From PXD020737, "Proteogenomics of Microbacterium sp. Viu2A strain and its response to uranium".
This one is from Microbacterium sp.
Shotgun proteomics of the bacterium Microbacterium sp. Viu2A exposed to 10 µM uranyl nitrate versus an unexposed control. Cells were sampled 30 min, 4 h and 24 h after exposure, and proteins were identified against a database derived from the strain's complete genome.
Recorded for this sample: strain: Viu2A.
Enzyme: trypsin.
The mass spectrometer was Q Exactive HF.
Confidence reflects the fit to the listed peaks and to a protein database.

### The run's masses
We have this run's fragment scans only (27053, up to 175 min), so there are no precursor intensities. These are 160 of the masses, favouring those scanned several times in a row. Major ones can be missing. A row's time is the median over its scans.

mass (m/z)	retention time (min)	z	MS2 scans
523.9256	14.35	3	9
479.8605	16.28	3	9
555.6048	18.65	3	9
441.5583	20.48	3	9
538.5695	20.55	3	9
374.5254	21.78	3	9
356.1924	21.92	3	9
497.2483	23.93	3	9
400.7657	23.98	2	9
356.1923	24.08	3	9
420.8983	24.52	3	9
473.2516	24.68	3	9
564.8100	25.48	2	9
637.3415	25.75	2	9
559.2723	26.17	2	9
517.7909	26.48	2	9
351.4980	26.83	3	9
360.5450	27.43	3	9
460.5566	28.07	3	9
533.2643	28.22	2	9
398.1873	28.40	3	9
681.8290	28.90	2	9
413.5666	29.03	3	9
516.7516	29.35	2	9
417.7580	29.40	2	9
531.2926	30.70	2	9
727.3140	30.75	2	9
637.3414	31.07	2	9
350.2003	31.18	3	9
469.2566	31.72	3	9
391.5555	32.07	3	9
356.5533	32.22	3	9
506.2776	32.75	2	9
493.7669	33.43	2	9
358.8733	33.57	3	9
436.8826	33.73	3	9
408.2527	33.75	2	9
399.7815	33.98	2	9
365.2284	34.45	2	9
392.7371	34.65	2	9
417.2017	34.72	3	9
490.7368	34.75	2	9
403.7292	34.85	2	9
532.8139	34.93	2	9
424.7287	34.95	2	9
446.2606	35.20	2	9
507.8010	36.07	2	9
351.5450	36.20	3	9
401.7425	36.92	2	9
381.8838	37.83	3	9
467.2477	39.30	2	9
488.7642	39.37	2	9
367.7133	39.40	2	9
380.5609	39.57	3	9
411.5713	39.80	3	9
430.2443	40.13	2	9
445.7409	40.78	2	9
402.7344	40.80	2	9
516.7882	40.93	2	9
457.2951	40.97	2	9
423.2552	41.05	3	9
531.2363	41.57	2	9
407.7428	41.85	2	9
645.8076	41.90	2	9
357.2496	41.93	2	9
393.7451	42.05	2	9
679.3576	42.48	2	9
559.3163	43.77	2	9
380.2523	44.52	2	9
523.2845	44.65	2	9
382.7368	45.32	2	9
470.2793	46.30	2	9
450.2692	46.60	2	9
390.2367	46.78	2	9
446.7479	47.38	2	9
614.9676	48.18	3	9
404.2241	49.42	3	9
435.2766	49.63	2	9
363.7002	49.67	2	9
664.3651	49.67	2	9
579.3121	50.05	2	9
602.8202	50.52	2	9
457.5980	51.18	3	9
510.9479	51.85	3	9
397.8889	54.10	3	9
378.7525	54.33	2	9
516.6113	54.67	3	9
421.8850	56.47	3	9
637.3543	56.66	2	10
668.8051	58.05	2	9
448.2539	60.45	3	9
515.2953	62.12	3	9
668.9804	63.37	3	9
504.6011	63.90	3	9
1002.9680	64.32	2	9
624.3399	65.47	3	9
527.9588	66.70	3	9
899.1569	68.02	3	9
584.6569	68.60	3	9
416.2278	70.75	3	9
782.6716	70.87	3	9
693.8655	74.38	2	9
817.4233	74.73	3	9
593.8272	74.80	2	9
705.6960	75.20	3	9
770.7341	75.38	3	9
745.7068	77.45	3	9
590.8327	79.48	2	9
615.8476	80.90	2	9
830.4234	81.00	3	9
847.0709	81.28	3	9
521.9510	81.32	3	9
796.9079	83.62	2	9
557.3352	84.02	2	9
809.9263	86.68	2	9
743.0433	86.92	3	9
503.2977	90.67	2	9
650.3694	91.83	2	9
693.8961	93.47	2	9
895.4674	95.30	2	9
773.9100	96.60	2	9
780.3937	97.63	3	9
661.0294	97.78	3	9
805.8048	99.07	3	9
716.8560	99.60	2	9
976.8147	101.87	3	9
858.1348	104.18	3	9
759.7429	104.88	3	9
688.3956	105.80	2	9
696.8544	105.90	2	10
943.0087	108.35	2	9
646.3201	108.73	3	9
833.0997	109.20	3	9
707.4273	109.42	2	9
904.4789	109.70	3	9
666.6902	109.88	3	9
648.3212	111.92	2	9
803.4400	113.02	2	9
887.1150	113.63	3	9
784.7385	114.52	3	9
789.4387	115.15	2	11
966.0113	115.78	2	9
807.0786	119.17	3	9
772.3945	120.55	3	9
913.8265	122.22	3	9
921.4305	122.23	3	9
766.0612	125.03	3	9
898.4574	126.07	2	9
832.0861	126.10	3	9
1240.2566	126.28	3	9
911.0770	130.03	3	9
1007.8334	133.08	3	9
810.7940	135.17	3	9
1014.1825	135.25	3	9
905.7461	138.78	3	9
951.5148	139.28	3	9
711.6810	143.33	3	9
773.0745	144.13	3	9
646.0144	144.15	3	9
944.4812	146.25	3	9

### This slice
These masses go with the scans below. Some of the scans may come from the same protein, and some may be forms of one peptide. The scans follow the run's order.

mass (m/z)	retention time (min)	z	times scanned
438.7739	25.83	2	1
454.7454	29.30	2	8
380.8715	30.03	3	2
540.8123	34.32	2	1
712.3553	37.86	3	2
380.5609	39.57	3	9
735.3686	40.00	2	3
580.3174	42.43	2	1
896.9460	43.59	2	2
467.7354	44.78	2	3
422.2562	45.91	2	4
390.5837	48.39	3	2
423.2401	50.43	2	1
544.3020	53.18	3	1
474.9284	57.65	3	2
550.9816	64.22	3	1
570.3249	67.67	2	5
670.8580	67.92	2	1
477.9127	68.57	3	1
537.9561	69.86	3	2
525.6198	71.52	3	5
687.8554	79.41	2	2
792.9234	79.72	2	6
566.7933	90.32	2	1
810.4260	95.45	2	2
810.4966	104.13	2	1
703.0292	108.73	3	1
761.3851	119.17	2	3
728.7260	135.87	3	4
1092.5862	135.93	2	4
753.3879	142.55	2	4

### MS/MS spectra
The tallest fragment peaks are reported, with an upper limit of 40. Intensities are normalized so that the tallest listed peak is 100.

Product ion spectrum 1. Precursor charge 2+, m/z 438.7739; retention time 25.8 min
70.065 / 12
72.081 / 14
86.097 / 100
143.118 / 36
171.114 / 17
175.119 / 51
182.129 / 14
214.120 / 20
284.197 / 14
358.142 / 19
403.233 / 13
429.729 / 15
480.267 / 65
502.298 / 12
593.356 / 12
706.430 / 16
Best hit: AVILPAHR (high)
Protein: Carbamoyl phosphate synthase large chain (carB, A0AAJ5VEA5, Microbacterium maritypicum)
Annotated peaks:
70.065 / 12 imm. P
72.081 / 14 imm. V
86.097 / 100 imm. L/I
143.118 / 36 a(2)
171.114 / 17 b(2)
175.119 / 51 y(1)
182.129 / 14 unassigned
214.120 / 20 unassigned
284.197 / 14 b(3)
358.142 / 19 unassigned
403.233 / 13 unassigned
429.729 / 15 unassigned
480.267 / 65 y(4)
502.298 / 12 unassigned
593.356 / 12 y(5)
706.430 / 16 y(6)

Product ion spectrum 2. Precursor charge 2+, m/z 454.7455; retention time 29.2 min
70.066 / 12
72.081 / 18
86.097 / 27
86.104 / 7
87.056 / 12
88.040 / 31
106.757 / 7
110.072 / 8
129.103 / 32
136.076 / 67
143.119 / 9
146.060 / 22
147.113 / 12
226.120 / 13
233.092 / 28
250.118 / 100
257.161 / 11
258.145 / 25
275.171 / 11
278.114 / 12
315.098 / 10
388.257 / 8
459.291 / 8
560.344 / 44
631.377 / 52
Best hit: NYATALQK (high)
Protein: Carbamoyl phosphate synthase large chain (carB, A0AAJ5VEA5, Microbacterium maritypicum)
Annotated peaks:
70.066 / 12 unassigned
72.081 / 18 unassigned
86.097 / 27 imm. L/I
86.104 / 7 unassigned
87.056 / 12 a(1)
88.040 / 31 unassigned
106.757 / 7 unassigned
110.072 / 8 unassigned
129.103 / 32 y(1)-H2O
136.076 / 67 imm. Y
143.119 / 9 unassigned
146.060 / 22 unassigned
147.113 / 12 y(1)
226.120 / 13 unassigned
233.092 / 28 unassigned
250.118 / 100 a(2)
257.161 / 11 y(2)-H2O
258.145 / 25 y(2)-NH3
275.171 / 11 y(2)
278.114 / 12 b(2)
315.098 / 10 unassigned
388.257 / 8 y(3)
459.291 / 8 y(4)
560.344 / 44 y(5)
631.377 / 52 y(6)

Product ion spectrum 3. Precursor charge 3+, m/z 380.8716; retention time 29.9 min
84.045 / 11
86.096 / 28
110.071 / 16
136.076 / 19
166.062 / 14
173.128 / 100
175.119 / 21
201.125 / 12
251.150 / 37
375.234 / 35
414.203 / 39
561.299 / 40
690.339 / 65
Best hit: TVLHEADISR (high)
Protein: Bifunctional pyr operon transcriptional regulator/uracil phosphoribosyltransferase PyrR (pyrR, A0ACD4BB53, Microbacterium maritypicum)
Annotated peaks:
84.045 / 11 imm. E-H2O
86.096 / 28 imm. L/I
110.071 / 16 imm. H
136.076 / 19 unassigned
166.062 / 14 unassigned
173.128 / 100 a(2)
175.119 / 21 y(1)
201.125 / 12 b(2)
251.150 / 37 internal-LH
375.234 / 35 y(3)
414.203 / 39 y(7)++
561.299 / 40 y(5)
690.339 / 65 y(6)

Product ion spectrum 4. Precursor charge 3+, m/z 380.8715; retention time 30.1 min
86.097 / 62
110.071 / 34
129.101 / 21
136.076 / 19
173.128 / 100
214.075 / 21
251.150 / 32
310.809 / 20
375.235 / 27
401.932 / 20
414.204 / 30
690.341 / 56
The same precursor as scan 3 and at about the same time. The peaks in common include that scan's y(3), y(6) and y(7)++.
Best hit: TVLHEADISR (fairly high)
Protein: Bifunctional pyr operon transcriptional regulator/uracil phosphoribosyltransferase PyrR (pyrR, A0ACD4BB53, Microbacterium maritypicum)
Annotated peaks:
86.097 / 62 imm. L/I
110.071 / 34 imm. H
129.101 / 21 unassigned
136.076 / 19 unassigned
173.128 / 100 a(2)
214.075 / 21 unassigned
251.150 / 32 internal-LH
310.809 / 20 unassigned
375.235 / 27 y(3)
401.932 / 20 unassigned
414.204 / 30 y(7)++
690.341 / 56 y(6)

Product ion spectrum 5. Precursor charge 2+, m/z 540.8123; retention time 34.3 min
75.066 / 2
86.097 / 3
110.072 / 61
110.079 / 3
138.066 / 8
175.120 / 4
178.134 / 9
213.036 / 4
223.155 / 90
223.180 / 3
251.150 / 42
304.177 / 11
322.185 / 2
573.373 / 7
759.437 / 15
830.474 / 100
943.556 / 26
Best hit: HIAGEVIVSR (high)
Protein: UDP-N-acetylmuramyl-tripeptide synthetase (murE, A0AAD3ZZK8, Microbacterium maritypicum)
Annotated peaks:
75.066 / 2 unassigned
86.097 / 3 imm. L/I
110.072 / 61 imm. H
110.079 / 3 unassigned
138.066 / 8 unassigned
175.120 / 4 y(1)
178.134 / 9 unassigned
213.036 / 4 unassigned
223.155 / 90 a(2)
223.180 / 3 unassigned
251.150 / 42 b(2)
304.177 / 11 b(3)-H2O
322.185 / 2 b(3)
573.373 / 7 y(5)
759.437 / 15 y(7)
830.474 / 100 y(8)
943.556 / 26 y(9)

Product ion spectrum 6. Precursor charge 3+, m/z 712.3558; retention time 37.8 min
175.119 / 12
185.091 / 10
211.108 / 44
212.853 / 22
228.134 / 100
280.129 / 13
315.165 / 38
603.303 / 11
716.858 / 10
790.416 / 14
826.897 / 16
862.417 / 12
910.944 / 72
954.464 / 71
Best hit: VQSPAGYQVAQTDATTRGER (fairly high)
Protein: Isopeptide-forming domain-containing fimbrial protein (F6W70_16090, A0AAD3WZC3, Microbacterium maritypicum)
Annotated peaks:
175.119 / 12 y(1)
185.091 / 10 internal-SP
211.108 / 44 b(2)-NH3
212.853 / 22 unassigned
228.134 / 100 b(2)
280.129 / 13 unassigned
315.165 / 38 b(3)
603.303 / 11 y(11)++
716.858 / 10 y(13)++
790.416 / 14 y(7)
826.897 / 16 y(15)++
862.417 / 12 y(16)++
910.944 / 72 y(17)++
954.464 / 71 y(18)++

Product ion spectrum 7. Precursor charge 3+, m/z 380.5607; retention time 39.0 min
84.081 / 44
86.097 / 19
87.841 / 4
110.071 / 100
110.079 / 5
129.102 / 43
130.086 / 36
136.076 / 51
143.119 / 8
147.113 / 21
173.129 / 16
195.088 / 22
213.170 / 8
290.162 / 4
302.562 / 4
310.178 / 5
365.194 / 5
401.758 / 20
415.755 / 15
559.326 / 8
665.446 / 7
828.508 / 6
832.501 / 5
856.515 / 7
Best hit: HGLGIRPVYK (high)
Protein: Carbamoyl phosphate synthase large chain (carB, A0AAJ5VEA5, Microbacterium maritypicum)
Annotated peaks:
84.081 / 44 imm. K-NH3
86.097 / 19 imm. L/I
87.841 / 4 unassigned
110.071 / 100 imm. H
110.079 / 5 unassigned
129.102 / 43 y(1)-H2O
130.086 / 36 y(1)-NH3
136.076 / 51 imm. Y
143.119 / 8 unassigned
147.113 / 21 y(1)
173.129 / 16 unassigned
195.088 / 22 b(2)
213.170 / 8 unassigned
290.162 / 4 b(3)-H2O
302.562 / 4 unassigned
310.178 / 5 y(2)
365.194 / 5 b(4)
401.758 / 20 unassigned
415.755 / 15 b(8)++
559.326 / 8 unassigned
665.446 / 7 unassigned
828.508 / 6 unassigned
832.501 / 5 y(7)
856.515 / 7 unassigned

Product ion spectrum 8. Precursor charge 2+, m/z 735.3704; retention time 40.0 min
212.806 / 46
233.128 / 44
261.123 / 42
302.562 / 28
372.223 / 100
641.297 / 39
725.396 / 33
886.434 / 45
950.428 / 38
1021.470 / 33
Best hit: MPLQM(ox)QGPQAPQK (low); or M(ox)PLQMQGPQAPQK (very low)
Protein: Cytochrome bc1 complex cytochrome c subunit (PWF71_06585, A0AAJ5VDQ2, Microbacterium maritypicum), if the peptide is right
Annotated peaks (best match):
212.806 / 46 unassigned
233.128 / 44 unassigned
261.123 / 42 unassigned
302.562 / 28 unassigned
372.223 / 100 y(3)
641.297 / 39 unassigned
725.396 / 33 y(7)
886.434 / 45 unassigned
950.428 / 38 unassigned
1021.470 / 33 unassigned

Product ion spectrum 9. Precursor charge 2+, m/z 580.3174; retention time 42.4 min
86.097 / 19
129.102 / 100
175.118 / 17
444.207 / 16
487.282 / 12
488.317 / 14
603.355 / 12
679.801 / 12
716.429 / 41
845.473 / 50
Best hit: GEKELDVLTR (high)
Protein: Ribosome recycling factor (frr, A0ACD4B1T8, Microbacterium maritypicum)
Annotated peaks:
86.097 / 19 imm. L/I
129.102 / 100 unassigned
175.118 / 17 y(1)
444.207 / 16 b(4)
487.282 / 12 y(8)++
488.317 / 14 y(4)
603.355 / 12 unassigned
679.801 / 12 unassigned
716.429 / 41 y(6)
845.473 / 50 y(7)

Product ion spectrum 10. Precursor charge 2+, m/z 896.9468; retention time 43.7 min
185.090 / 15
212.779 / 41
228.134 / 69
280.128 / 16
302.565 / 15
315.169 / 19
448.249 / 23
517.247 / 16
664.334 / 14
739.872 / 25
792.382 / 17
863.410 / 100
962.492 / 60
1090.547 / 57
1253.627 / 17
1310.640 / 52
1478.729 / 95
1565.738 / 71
Relative to scan 6, the neutral mass is about 342.17 Da lighter. Recurring here: that scan's b(2) and b(3). Shifted by that mass, divided by the ion's charge: scan 6's y(7) to 448.249 (y(4) here), y(17)++ to 739.872 (y(14)++ here).
Best hit: VQSPAGYQVAQTDATTR (high)
Protein: Isopeptide-forming domain-containing fimbrial protein (F6W70_16090, A0AAD3WZC3, Microbacterium maritypicum)
Annotated peaks:
185.090 / 15 internal-SP
212.779 / 41 unassigned
228.134 / 69 b(2)
280.128 / 16 unassigned
302.565 / 15 unassigned
315.169 / 19 b(3)
448.249 / 23 y(4)
517.247 / 16 unassigned
664.334 / 14 y(6)
739.872 / 25 y(14)++
792.382 / 17 y(7)
863.410 / 100 y(8)
962.492 / 60 y(9)
1090.547 / 57 y(10)
1253.627 / 17 y(11)
1310.640 / 52 y(12)
1478.729 / 95 y(14)
1565.738 / 71 y(15)

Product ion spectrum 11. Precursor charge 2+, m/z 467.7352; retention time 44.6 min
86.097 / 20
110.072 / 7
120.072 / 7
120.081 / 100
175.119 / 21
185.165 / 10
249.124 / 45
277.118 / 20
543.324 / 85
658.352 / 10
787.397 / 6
Best hit: FEDPASIR (high)
Protein: UDP-N-acetylmuramyl-tripeptide synthetase (murE, A0AAD3ZZK8, Microbacterium maritypicum)
Annotated peaks:
86.097 / 20 imm. L/I
110.072 / 7 unassigned
120.072 / 7 unassigned
120.081 / 100 imm. F
175.119 / 21 y(1)
185.165 / 10 unassigned
249.124 / 45 a(2)
277.118 / 20 b(2)
543.324 / 85 y(5)
658.352 / 10 y(6)
787.397 / 6 y(7)

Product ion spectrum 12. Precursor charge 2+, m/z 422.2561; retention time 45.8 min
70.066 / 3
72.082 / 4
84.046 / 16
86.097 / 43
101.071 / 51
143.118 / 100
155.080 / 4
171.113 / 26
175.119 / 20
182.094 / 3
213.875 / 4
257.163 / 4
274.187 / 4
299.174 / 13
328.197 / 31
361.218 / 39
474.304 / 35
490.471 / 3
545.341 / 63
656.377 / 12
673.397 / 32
Best hit: GLQALSVR (high)
Protein: Cold shock domain-containing protein (NMQ05_13510, A0ACD4B3U5, Microbacterium maritypicum)
Annotated peaks:
70.066 / 3 unassigned
72.082 / 4 imm. V
84.046 / 16 imm. Q-NH3
86.097 / 43 imm. L/I
101.071 / 51 imm. Q
143.118 / 100 a(2)
155.080 / 4 unassigned
171.113 / 26 b(2)
175.119 / 20 y(1)
182.094 / 3 unassigned
213.875 / 4 unassigned
257.163 / 4 y(2)-NH3
274.187 / 4 y(2)
299.174 / 13 b(3)
328.197 / 31 y(6)-H2O++
361.218 / 39 y(3)
474.304 / 35 y(4)
490.471 / 3 unassigned
545.341 / 63 y(5)
656.377 / 12 y(6)-NH3
673.397 / 32 y(6)

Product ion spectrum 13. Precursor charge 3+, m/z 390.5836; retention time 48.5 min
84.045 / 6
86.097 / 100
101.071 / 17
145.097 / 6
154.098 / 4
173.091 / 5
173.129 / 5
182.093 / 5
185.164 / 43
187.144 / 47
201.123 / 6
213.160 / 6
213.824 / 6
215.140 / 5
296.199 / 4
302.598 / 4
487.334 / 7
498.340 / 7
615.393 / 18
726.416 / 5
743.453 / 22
Best hit: IVTLQQALRK (fairly high)
Protein: Carbamoyl phosphate synthase large chain (carB, A0AAJ5VEA5, Microbacterium maritypicum)
Annotated peaks:
84.045 / 6 imm. Q-NH3
86.097 / 100 imm. L/I
101.071 / 17 imm. Q
145.097 / 6 unassigned
154.098 / 4 unassigned
173.091 / 5 unassigned
173.129 / 5 internal-VT-CO
182.093 / 5 unassigned
185.164 / 43 a(2)
187.144 / 47 internal-TL-CO
201.123 / 6 internal-VT
213.160 / 6 b(2)
213.824 / 6 unassigned
215.140 / 5 internal-TL
296.199 / 4 b(3)-H2O
302.598 / 4 unassigned
487.334 / 7 y(4)
498.340 / 7 unassigned
615.393 / 18 y(5)
726.416 / 5 y(6)-NH3
743.453 / 22 y(6)

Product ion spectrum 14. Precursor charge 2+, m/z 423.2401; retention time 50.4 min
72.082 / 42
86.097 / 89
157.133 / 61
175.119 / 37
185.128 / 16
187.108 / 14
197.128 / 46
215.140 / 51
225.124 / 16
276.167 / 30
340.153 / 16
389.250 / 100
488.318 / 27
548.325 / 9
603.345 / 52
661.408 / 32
Best hit: ELDVLTR (high)
Protein: Ribosome recycling factor (frr, A0ACD4B1T8, Microbacterium maritypicum)
Annotated peaks:
72.082 / 42 imm. V
86.097 / 89 imm. L/I
157.133 / 61 unassigned
175.119 / 37 y(1)
185.128 / 16 unassigned
187.108 / 14 unassigned
197.128 / 46 unassigned
215.140 / 51 a(2)
225.124 / 16 b(2)-H2O
276.167 / 30 y(2)
340.153 / 16 b(3)-H2O
389.250 / 100 y(3)
488.318 / 27 y(4)
548.325 / 9 unassigned
603.345 / 52 y(5)
661.408 / 32 unassigned

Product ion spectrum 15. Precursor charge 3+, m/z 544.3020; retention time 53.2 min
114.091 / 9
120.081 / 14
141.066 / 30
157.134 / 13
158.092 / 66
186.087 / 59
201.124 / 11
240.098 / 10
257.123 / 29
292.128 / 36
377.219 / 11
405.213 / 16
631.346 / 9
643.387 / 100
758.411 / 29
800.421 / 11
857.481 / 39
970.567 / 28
Best hit: NAAISGFIVDPDRKK (high)
Protein: Valine--tRNA ligase (valS, A0AAD3X5E4, Microbacterium maritypicum)
Annotated peaks:
114.091 / 9 unassigned
120.081 / 14 imm. F
141.066 / 30 unassigned
157.134 / 13 unassigned
158.092 / 66 a(2)
186.087 / 59 b(2)
201.124 / 11 internal-IS
240.098 / 10 b(3)-NH3
257.123 / 29 b(3)
292.128 / 36 internal-SGF
377.219 / 11 unassigned
405.213 / 16 internal-ISGF
631.346 / 9 y(11)++
643.387 / 100 y(5)
758.411 / 29 y(6)
800.421 / 11 unassigned
857.481 / 39 y(7)
970.567 / 28 y(8)

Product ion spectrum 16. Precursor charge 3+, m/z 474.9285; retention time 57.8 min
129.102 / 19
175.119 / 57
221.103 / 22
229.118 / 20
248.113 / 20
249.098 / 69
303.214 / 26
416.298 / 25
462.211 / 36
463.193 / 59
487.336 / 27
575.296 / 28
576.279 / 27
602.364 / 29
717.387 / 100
Best hit: QHVDLIDDALKR (high)
Protein: Ribosome recycling factor (frr, A0ACD4B1T8, Microbacterium maritypicum)
Annotated peaks:
129.102 / 19 unassigned
175.119 / 57 y(1)
221.103 / 22 unassigned
229.118 / 20 internal-DL
248.113 / 20 b(2)-H2O
249.098 / 69 b(2)-NH3
303.214 / 26 y(2)
416.298 / 25 y(3)
462.211 / 36 b(4)-H2O
463.193 / 59 b(4)-NH3
487.336 / 27 y(4)
575.296 / 28 b(5)-H2O
576.279 / 27 b(5)-NH3
602.364 / 29 y(5)
717.387 / 100 y(6)

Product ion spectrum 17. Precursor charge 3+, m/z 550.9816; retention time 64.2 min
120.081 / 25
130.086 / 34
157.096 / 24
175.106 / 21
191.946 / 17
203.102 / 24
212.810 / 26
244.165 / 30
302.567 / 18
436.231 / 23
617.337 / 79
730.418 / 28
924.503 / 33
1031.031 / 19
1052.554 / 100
Best hit: TTLGIIGAGHIGSQVAR (fairly high)
Protein: NADP oxidoreductase (F6W70_12680, A0AAD3X0W4, Microbacterium maritypicum)
Annotated peaks:
120.081 / 25 unassigned
130.086 / 34 unassigned
157.096 / 24 unassigned
175.106 / 21 a(2)
191.946 / 17 unassigned
203.102 / 24 b(2)
212.810 / 26 unassigned
244.165 / 30 unassigned
302.567 / 18 unassigned
436.231 / 23 unassigned
617.337 / 79 y(6)
730.418 / 28 y(7)
924.503 / 33 y(9)
1031.031 / 19 unassigned
1052.554 / 100 y(11)

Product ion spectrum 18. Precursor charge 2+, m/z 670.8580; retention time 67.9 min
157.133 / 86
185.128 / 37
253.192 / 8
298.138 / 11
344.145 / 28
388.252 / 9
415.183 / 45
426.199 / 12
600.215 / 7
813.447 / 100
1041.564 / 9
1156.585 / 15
Best hit: AIDDLPAEQLAGK (fairly high)
Protein: NADP oxidoreductase (F6W70_12680, A0AAD3X0W4, Microbacterium maritypicum)
Annotated peaks:
157.133 / 86 a(2)
185.128 / 37 b(2)
253.192 / 8 unassigned
298.138 / 11 internal-PAE
344.145 / 28 internal-IDD
388.252 / 9 y(4)
415.183 / 45 b(4)
426.199 / 12 internal-PAEQ
600.215 / 7 unassigned
813.447 / 100 y(8)
1041.564 / 9 y(10)
1156.585 / 15 y(11)

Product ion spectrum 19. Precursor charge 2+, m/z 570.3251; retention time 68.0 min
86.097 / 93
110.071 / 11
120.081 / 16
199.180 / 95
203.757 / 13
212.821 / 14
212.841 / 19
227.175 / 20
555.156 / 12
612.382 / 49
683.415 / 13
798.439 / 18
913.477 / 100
Best hit: LLDDAGLVAPR (fairly high)
Protein: Carbamoyl phosphate synthase large chain (carB, A0AAJ5VEA5, Microbacterium maritypicum)
Annotated peaks:
86.097 / 93 imm. L/I
110.071 / 11 unassigned
120.081 / 16 unassigned
199.180 / 95 a(2)
203.757 / 13 unassigned
212.821 / 14 unassigned
212.841 / 19 unassigned
227.175 / 20 b(2)
555.156 / 12 unassigned
612.382 / 49 y(6)
683.415 / 13 y(7)
798.439 / 18 y(8)
913.477 / 100 y(9)

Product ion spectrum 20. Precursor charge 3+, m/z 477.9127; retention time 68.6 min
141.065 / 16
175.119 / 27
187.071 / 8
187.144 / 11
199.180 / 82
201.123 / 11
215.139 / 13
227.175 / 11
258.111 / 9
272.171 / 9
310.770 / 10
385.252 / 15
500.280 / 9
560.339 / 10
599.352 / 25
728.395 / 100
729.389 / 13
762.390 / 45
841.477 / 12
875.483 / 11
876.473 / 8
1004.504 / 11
Best hit: ADLQEISDAWKR (high)
Protein: Methyltransferase domain-containing protein (F6W70_13420, A0A4Y4B5X6, Microbacterium maritypicum)
Annotated peaks:
141.065 / 16 unassigned
175.119 / 27 y(1)
187.071 / 8 b(2)
187.144 / 11 unassigned
199.180 / 82 unassigned
201.123 / 11 unassigned
215.139 / 13 unassigned
227.175 / 11 unassigned
258.111 / 9 unassigned
272.171 / 9 unassigned
310.770 / 10 unassigned
385.252 / 15 unassigned
500.280 / 9 unassigned
560.339 / 10 y(4)
599.352 / 25 unassigned
728.395 / 100 unassigned
729.389 / 13 unassigned
762.390 / 45 y(6)
841.477 / 12 unassigned
875.483 / 11 y(7)
876.473 / 8 unassigned
1004.504 / 11 y(8)
Looks chimeric with: IIEVDLPR (2+), giving 227.175 [b(2)], 272.171 [y(2)], 500.280 [y(4)], 599.352 [y(5)], 728.395 [y(6)], 841.477 [y(7)]

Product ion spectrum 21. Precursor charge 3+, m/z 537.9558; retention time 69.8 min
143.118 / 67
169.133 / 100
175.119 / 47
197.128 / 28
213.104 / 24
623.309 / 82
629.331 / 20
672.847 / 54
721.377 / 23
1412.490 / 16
Best hit: GIPVMEVTRPELDR (fairly high)
Protein: 23S rRNA (Guanosine(2251)-2'-O)-methyltransferase RlmB (rlmB, A0ACD4B478, Microbacterium maritypicum)
Annotated peaks:
143.118 / 67 a(2)
169.133 / 100 internal-PV-CO
175.119 / 47 y(1)
197.128 / 28 internal-PV
213.104 / 24 unassigned
623.309 / 82 y(10)++
629.331 / 20 y(5)
672.847 / 54 y(11)++
721.377 / 23 y(12)++
1412.490 / 16 unassigned

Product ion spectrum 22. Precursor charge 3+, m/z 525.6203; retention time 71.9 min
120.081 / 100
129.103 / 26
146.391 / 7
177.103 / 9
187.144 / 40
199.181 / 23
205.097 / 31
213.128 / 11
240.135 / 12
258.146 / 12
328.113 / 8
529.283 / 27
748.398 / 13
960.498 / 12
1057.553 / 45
Best hit: FGVTIPDDEVKNLK (low)
Protein: Acyl carrier protein (NMQ05_08230, A0ACD4BAD9, Microbacterium maritypicum), if the peptide is right
Annotated peaks:
120.081 / 100 imm. F
129.103 / 26 y(1)-H2O
146.391 / 7 unassigned
177.103 / 9 a(2)
187.144 / 40 unassigned
199.181 / 23 unassigned
205.097 / 31 b(2)
213.128 / 11 unassigned
240.135 / 12 internal-GVT-H2O
258.146 / 12 internal-GVT
328.113 / 8 internal-PDD
529.283 / 27 y(9)++
748.398 / 13 unassigned
960.498 / 12 y(8)
1057.553 / 45 y(9)

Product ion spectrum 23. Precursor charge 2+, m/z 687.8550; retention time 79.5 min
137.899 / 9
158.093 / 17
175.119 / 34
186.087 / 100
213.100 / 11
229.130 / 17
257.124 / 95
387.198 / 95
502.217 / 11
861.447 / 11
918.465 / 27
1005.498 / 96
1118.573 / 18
Against scan 15, this peptide measures about 256.19 Da lighter. The peaks in common include that scan's b(2) and b(3). Moved by the same mass: scan 15's y(5) to 387.198 (y(3) here).
Best hit: NAAISGFIVDPDR (high)
Protein: Valine--tRNA ligase (valS, A0AAD3X5E4, Microbacterium maritypicum)
Annotated peaks:
137.899 / 9 unassigned
158.093 / 17 a(2)
175.119 / 34 y(1)
186.087 / 100 b(2)
213.100 / 11 unassigned
229.130 / 17 a(3)
257.124 / 95 b(3)
387.198 / 95 y(3)
502.217 / 11 unassigned
861.447 / 11 y(7)
918.465 / 27 y(8)
1005.498 / 96 y(9)
1118.573 / 18 y(10)

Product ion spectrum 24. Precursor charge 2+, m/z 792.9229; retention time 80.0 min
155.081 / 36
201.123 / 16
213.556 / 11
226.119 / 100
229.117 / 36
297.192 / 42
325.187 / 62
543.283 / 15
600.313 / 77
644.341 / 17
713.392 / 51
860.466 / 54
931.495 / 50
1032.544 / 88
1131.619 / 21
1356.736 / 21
Best hit: VEPGAVTAFLGPNGAGK (high)
Protein: ATP-binding cassette domain-containing protein (PWF71_15430, A0AAJ6AMQ3, Microbacterium maritypicum)
Annotated peaks:
155.081 / 36 internal-PG
201.123 / 16 a(2)
213.556 / 11 unassigned
226.119 / 100 internal-PGA
229.117 / 36 b(2)
297.192 / 42 unassigned
325.187 / 62 internal-PGAV
543.283 / 15 y(6)
600.313 / 77 y(7)
644.341 / 17 unassigned
713.392 / 51 y(8)
860.466 / 54 y(9)
931.495 / 50 y(10)
1032.544 / 88 y(11)
1131.619 / 21 y(12)
1356.736 / 21 y(15)

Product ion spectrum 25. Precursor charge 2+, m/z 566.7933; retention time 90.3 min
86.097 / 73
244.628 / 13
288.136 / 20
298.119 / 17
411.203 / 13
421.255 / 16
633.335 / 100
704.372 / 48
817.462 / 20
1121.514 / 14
Best hit: EWLAPDFVR (high)
Protein: Siderophore-interacting protein (mxcB, A0A4Y4BBF9, Microbacterium maritypicum)
Annotated peaks:
86.097 / 73 imm. L/I
244.628 / 13 unassigned
288.136 / 20 a(2)
298.119 / 17 b(2)-H2O
411.203 / 13 b(3)-H2O
421.255 / 16 y(3)
633.335 / 100 y(5)
704.372 / 48 y(6)
817.462 / 20 y(7)
1121.514 / 14 unassigned

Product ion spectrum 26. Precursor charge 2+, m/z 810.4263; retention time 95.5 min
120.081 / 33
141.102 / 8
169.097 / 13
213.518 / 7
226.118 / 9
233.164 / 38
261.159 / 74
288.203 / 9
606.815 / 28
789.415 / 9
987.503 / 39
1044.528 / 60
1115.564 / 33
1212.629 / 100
Best hit: LFFPAGPTGSVEELR (high)
Protein: Siderophore-interacting protein (mxcB, A0A4Y4BBF9, Microbacterium maritypicum)
Annotated peaks:
120.081 / 33 imm. F
141.102 / 8 internal-PA-CO
169.097 / 13 internal-PA
213.518 / 7 unassigned
226.118 / 9 internal-PAG
233.164 / 38 a(2)
261.159 / 74 b(2)
288.203 / 9 y(2)
606.815 / 28 y(12)++
789.415 / 9 y(7)
987.503 / 39 y(9)
1044.528 / 60 y(10)
1115.564 / 33 y(11)
1212.629 / 100 y(12)

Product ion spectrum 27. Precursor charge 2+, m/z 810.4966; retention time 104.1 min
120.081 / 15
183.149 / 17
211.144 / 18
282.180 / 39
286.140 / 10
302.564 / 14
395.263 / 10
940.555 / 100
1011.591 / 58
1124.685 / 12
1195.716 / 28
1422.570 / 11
Best hit: TLPLAIAPVVIGTGAAR (fairly high)
Protein: 1,4-dihydroxy-2-naphthoate octaprenyltransferase (menA, A0AAD3X4S1, Microbacterium maritypicum)
Annotated peaks:
120.081 / 15 unassigned
183.149 / 17 internal-LP-CO
211.144 / 18 internal-LP
282.180 / 39 internal-PLA
286.140 / 10 unassigned
302.564 / 14 unassigned
395.263 / 10 internal-LPLA
940.555 / 100 y(10)
1011.591 / 58 y(11)
1124.685 / 12 y(12)
1195.716 / 28 y(13)
1422.570 / 11 unassigned

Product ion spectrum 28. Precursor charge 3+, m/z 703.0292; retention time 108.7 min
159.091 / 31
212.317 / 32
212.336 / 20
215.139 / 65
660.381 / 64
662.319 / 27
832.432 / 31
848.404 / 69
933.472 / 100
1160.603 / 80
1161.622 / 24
Best hit: VRYENWVGGLTGDWLVSR (fairly high)
Protein: Valine--tRNA ligase (valS, A0AAD3X5E4, Microbacterium maritypicum)
Annotated peaks:
159.091 / 31 imm. W
212.317 / 32 unassigned
212.336 / 20 unassigned
215.139 / 65 internal-LT
660.381 / 64 y(5)
662.319 / 27 b(5)
832.432 / 31 y(7)
848.404 / 69 b(6)
933.472 / 100 y(8)
1160.603 / 80 y(11)
1161.622 / 24 unassigned

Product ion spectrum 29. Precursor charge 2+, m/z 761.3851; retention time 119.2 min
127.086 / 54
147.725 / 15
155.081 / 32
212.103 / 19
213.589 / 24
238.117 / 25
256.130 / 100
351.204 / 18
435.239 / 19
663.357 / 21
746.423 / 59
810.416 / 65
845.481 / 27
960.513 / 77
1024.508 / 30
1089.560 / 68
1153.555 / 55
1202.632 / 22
Best hit: GPTLEDVFIDLM(ox)R (high)
Protein: ATP-binding cassette domain-containing protein (PWF71_15430, A0AAJ6AMQ3, Microbacterium maritypicum)
Annotated peaks:
127.086 / 54 a(2)
147.725 / 15 unassigned
155.081 / 32 b(2)
212.103 / 19 unassigned
213.589 / 24 unassigned
238.117 / 25 b(3)-H2O
256.130 / 100 b(3)
351.204 / 18 b(4)-H2O
435.239 / 19 y(3)
663.357 / 21 y(5)
746.423 / 59 y(6)-CH4SO
810.416 / 65 y(6)
845.481 / 27 unassigned
960.513 / 77 y(8)-CH4SO
1024.508 / 30 y(8)
1089.560 / 68 y(9)-CH4SO
1153.555 / 55 y(9)
1202.632 / 22 unassigned

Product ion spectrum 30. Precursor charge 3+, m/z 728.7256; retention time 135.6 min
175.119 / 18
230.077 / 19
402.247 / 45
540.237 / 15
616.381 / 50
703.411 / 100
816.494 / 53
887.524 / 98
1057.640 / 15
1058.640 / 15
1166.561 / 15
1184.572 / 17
Best hit: GGDAGTVGAVAAEAGIALSTLVQR (fairly high)
Protein: ATP-binding cassette domain-containing protein (PWF71_15430, A0AAJ6AMQ3, Microbacterium maritypicum)
Annotated peaks:
175.119 / 18 y(1)
230.077 / 19 b(3)
402.247 / 45 y(3)
540.237 / 15 b(7)-H2O
616.381 / 50 y(5)
703.411 / 100 y(6)
816.494 / 53 y(7)
887.524 / 98 y(8)
1057.640 / 15 y(10)
1058.640 / 15 y(10) 13C
1166.561 / 15 b(15)-H2O
1184.572 / 17 b(15)

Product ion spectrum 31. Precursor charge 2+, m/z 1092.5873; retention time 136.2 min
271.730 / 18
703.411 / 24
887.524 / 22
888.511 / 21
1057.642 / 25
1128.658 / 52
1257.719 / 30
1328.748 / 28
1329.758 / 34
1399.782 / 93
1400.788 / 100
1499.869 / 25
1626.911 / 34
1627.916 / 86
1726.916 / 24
The same neutral mass as scan 30, at another charge. Shared peaks include that scan's y(6), y(8) and y(10).
Best hit: GGDAGTVGAVAAEAGIALSTLVQR (fairly high)
Protein: ATP-binding cassette domain-containing protein (PWF71_15430, A0AAJ6AMQ3, Microbacterium maritypicum)
Annotated peaks:
271.730 / 18 unassigned
703.411 / 24 y(6)
887.524 / 22 y(8)
888.511 / 21 unassigned
1057.642 / 25 y(10)
1128.658 / 52 y(11)
1257.719 / 30 y(12)
1328.748 / 28 y(13)
1329.758 / 34 y(13) 13C
1399.782 / 93 y(14)
1400.788 / 100 y(14) 13C
1499.869 / 25 unassigned
1626.911 / 34 y(17)
1627.916 / 86 unassigned
1726.916 / 24 unassigned

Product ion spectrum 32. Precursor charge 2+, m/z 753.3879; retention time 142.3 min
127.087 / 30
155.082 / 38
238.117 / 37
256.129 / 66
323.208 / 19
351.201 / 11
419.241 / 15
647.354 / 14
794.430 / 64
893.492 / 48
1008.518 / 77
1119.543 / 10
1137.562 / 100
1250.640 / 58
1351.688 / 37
Compared with scan 29, the neutral mass is about 15.99 Da lighter. Recurring here: that scan's b(2) and b(3). Moved by the same mass: scan 29's y(3) to 419.241, y(5) to 647.354, y(6) to 794.430, y(8) to 1008.518, y(9) to 1137.562.
Best hit: GPTLEDVFIDLMR (high)
Protein: ATP-binding cassette domain-containing protein (PWF71_15430, A0AAJ6AMQ3, Microbacterium maritypicum)
Annotated peaks:
127.087 / 30 a(2)
155.082 / 38 b(2)
238.117 / 37 b(3)-H2O
256.129 / 66 b(3)
323.208 / 19 unassigned
351.201 / 11 b(4)-H2O
419.241 / 15 y(3)
647.354 / 14 y(5)
794.430 / 64 y(6)
893.492 / 48 y(7)
1008.518 / 77 y(8)
1119.543 / 10 y(9)-H2O
1137.562 / 100 y(9)
1250.640 / 58 y(10)
1351.688 / 37 y(11)

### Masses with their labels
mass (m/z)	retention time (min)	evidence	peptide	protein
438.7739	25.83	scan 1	AVILPAHR	carB
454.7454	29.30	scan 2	NYATALQK	carB
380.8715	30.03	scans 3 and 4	TVLHEADISR	pyrR
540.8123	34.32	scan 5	HIAGEVIVSR	murE
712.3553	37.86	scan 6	VQSPAGYQVAQTDATTRGER	Isopeptide-forming domain-containing fimbrial protein (A0AAD3WZC3)
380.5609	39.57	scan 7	HGLGIRPVYK	carB
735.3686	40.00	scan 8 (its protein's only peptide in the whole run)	MPLQM(ox)QGPQAPQK (only a guess)	Cytochrome bc1 complex cytochrome c subunit (A0AAJ5VDQ2), if the peptide is right (rests on one peptide)
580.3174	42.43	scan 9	GEKELDVLTR	frr
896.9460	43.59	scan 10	VQSPAGYQVAQTDATTR	Isopeptide-forming domain-containing fimbrial protein (A0AAD3WZC3)
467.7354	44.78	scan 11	FEDPASIR	murE
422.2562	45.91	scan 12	GLQALSVR	Cold shock domain-containing protein (A0ACD4B3U5)
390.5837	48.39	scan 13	IVTLQQALRK	carB
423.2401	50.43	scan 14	ELDVLTR	frr
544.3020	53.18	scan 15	NAAISGFIVDPDRKK	valS
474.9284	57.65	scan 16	QHVDLIDDALKR	frr
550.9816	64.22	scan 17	TTLGIIGAGHIGSQVAR	NADP oxidoreductase (A0AAD3X0W4)
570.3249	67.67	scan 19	LLDDAGLVAPR	carB
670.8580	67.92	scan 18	AIDDLPAEQLAGK	NADP oxidoreductase (A0AAD3X0W4)
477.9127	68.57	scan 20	ADLQEISDAWKR	Methyltransferase domain-containing protein (A0A4Y4B5X6)
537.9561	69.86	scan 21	GIPVMEVTRPELDR	rlmB
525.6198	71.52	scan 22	FGVTIPDDEVKNLK (uncertain)	Acyl carrier protein (A0ACD4BAD9), if the peptide is right
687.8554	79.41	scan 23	NAAISGFIVDPDR	valS
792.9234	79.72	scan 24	VEPGAVTAFLGPNGAGK	ATP-binding cassette domain-containing protein (A0AAJ6AMQ3)
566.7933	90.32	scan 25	EWLAPDFVR	mxcB
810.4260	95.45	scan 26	LFFPAGPTGSVEELR	mxcB
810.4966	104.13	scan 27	TLPLAIAPVVIGTGAAR	menA
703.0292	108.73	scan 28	VRYENWVGGLTGDWLVSR	valS
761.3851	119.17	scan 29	GPTLEDVFIDLM(ox)R	ATP-binding cassette domain-containing protein (A0AAJ6AMQ3)
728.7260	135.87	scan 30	GGDAGTVGAVAAEAGIALSTLVQR	ATP-binding cassette domain-containing protein (A0AAJ6AMQ3)
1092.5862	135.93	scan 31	GGDAGTVGAVAAEAGIALSTLVQR	ATP-binding cassette domain-containing protein (A0AAJ6AMQ3)
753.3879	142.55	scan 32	GPTLEDVFIDLMR	ATP-binding cassette domain-containing protein (A0AAJ6AMQ3)

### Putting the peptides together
- Scans 1, 2, 7, 13 and 19: 5 peptides of Carbamoyl phosphate synthase large chain (carB, A0AAJ5VEA5, Microbacterium maritypicum). These scans cover residues 389-396, 432-441, 512-521, 678-688 and 970-977 of its 1095 residues.
- Scans 5 and 11: 2 peptides of UDP-N-acetylmuramyl-tripeptide synthetase (murE, A0AAD3ZZK8, Microbacterium maritypicum). These scans cover residues 155-164 and 433-440 of its 529 residues.
- Scans 6 and 10: 2 peptides of Isopeptide-forming domain-containing fimbrial protein (F6W70_16090, A0AAD3WZC3, Microbacterium maritypicum). These scans cover residues 297-316 of its 1698 residues.
- Scans 9, 14 and 16: 3 peptides of Ribosome recycling factor (frr, A0ACD4B1T8, Microbacterium maritypicum). These scans cover residues 155-176 of its 184 residues.
- Scans 15, 23 and 28: 3 peptides of Valine--tRNA ligase (valS, A0AAD3X5E4, Microbacterium maritypicum). These scans cover residues 447-464 and 588-602 of its 871 residues.
- Scans 17 and 18: 2 peptides of NADP oxidoreductase (F6W70_12680, A0AAD3X0W4, Microbacterium maritypicum). These scans cover residues 2-18 and 72-84 of its 213 residues.
- Scans 24, 29, 30, 31 and 32: 3 peptides of ATP-binding cassette domain-containing protein (PWF71_15430, A0AAJ6AMQ3, Microbacterium maritypicum). These scans cover residues 29-45 and 259-295 of its 666 residues.
- Scans 25 and 26: 2 peptides of Siderophore-interacting protein (mxcB, A0A4Y4BBF9, Microbacterium maritypicum). These scans cover residues 28-36 and 58-72 of its 255 residues.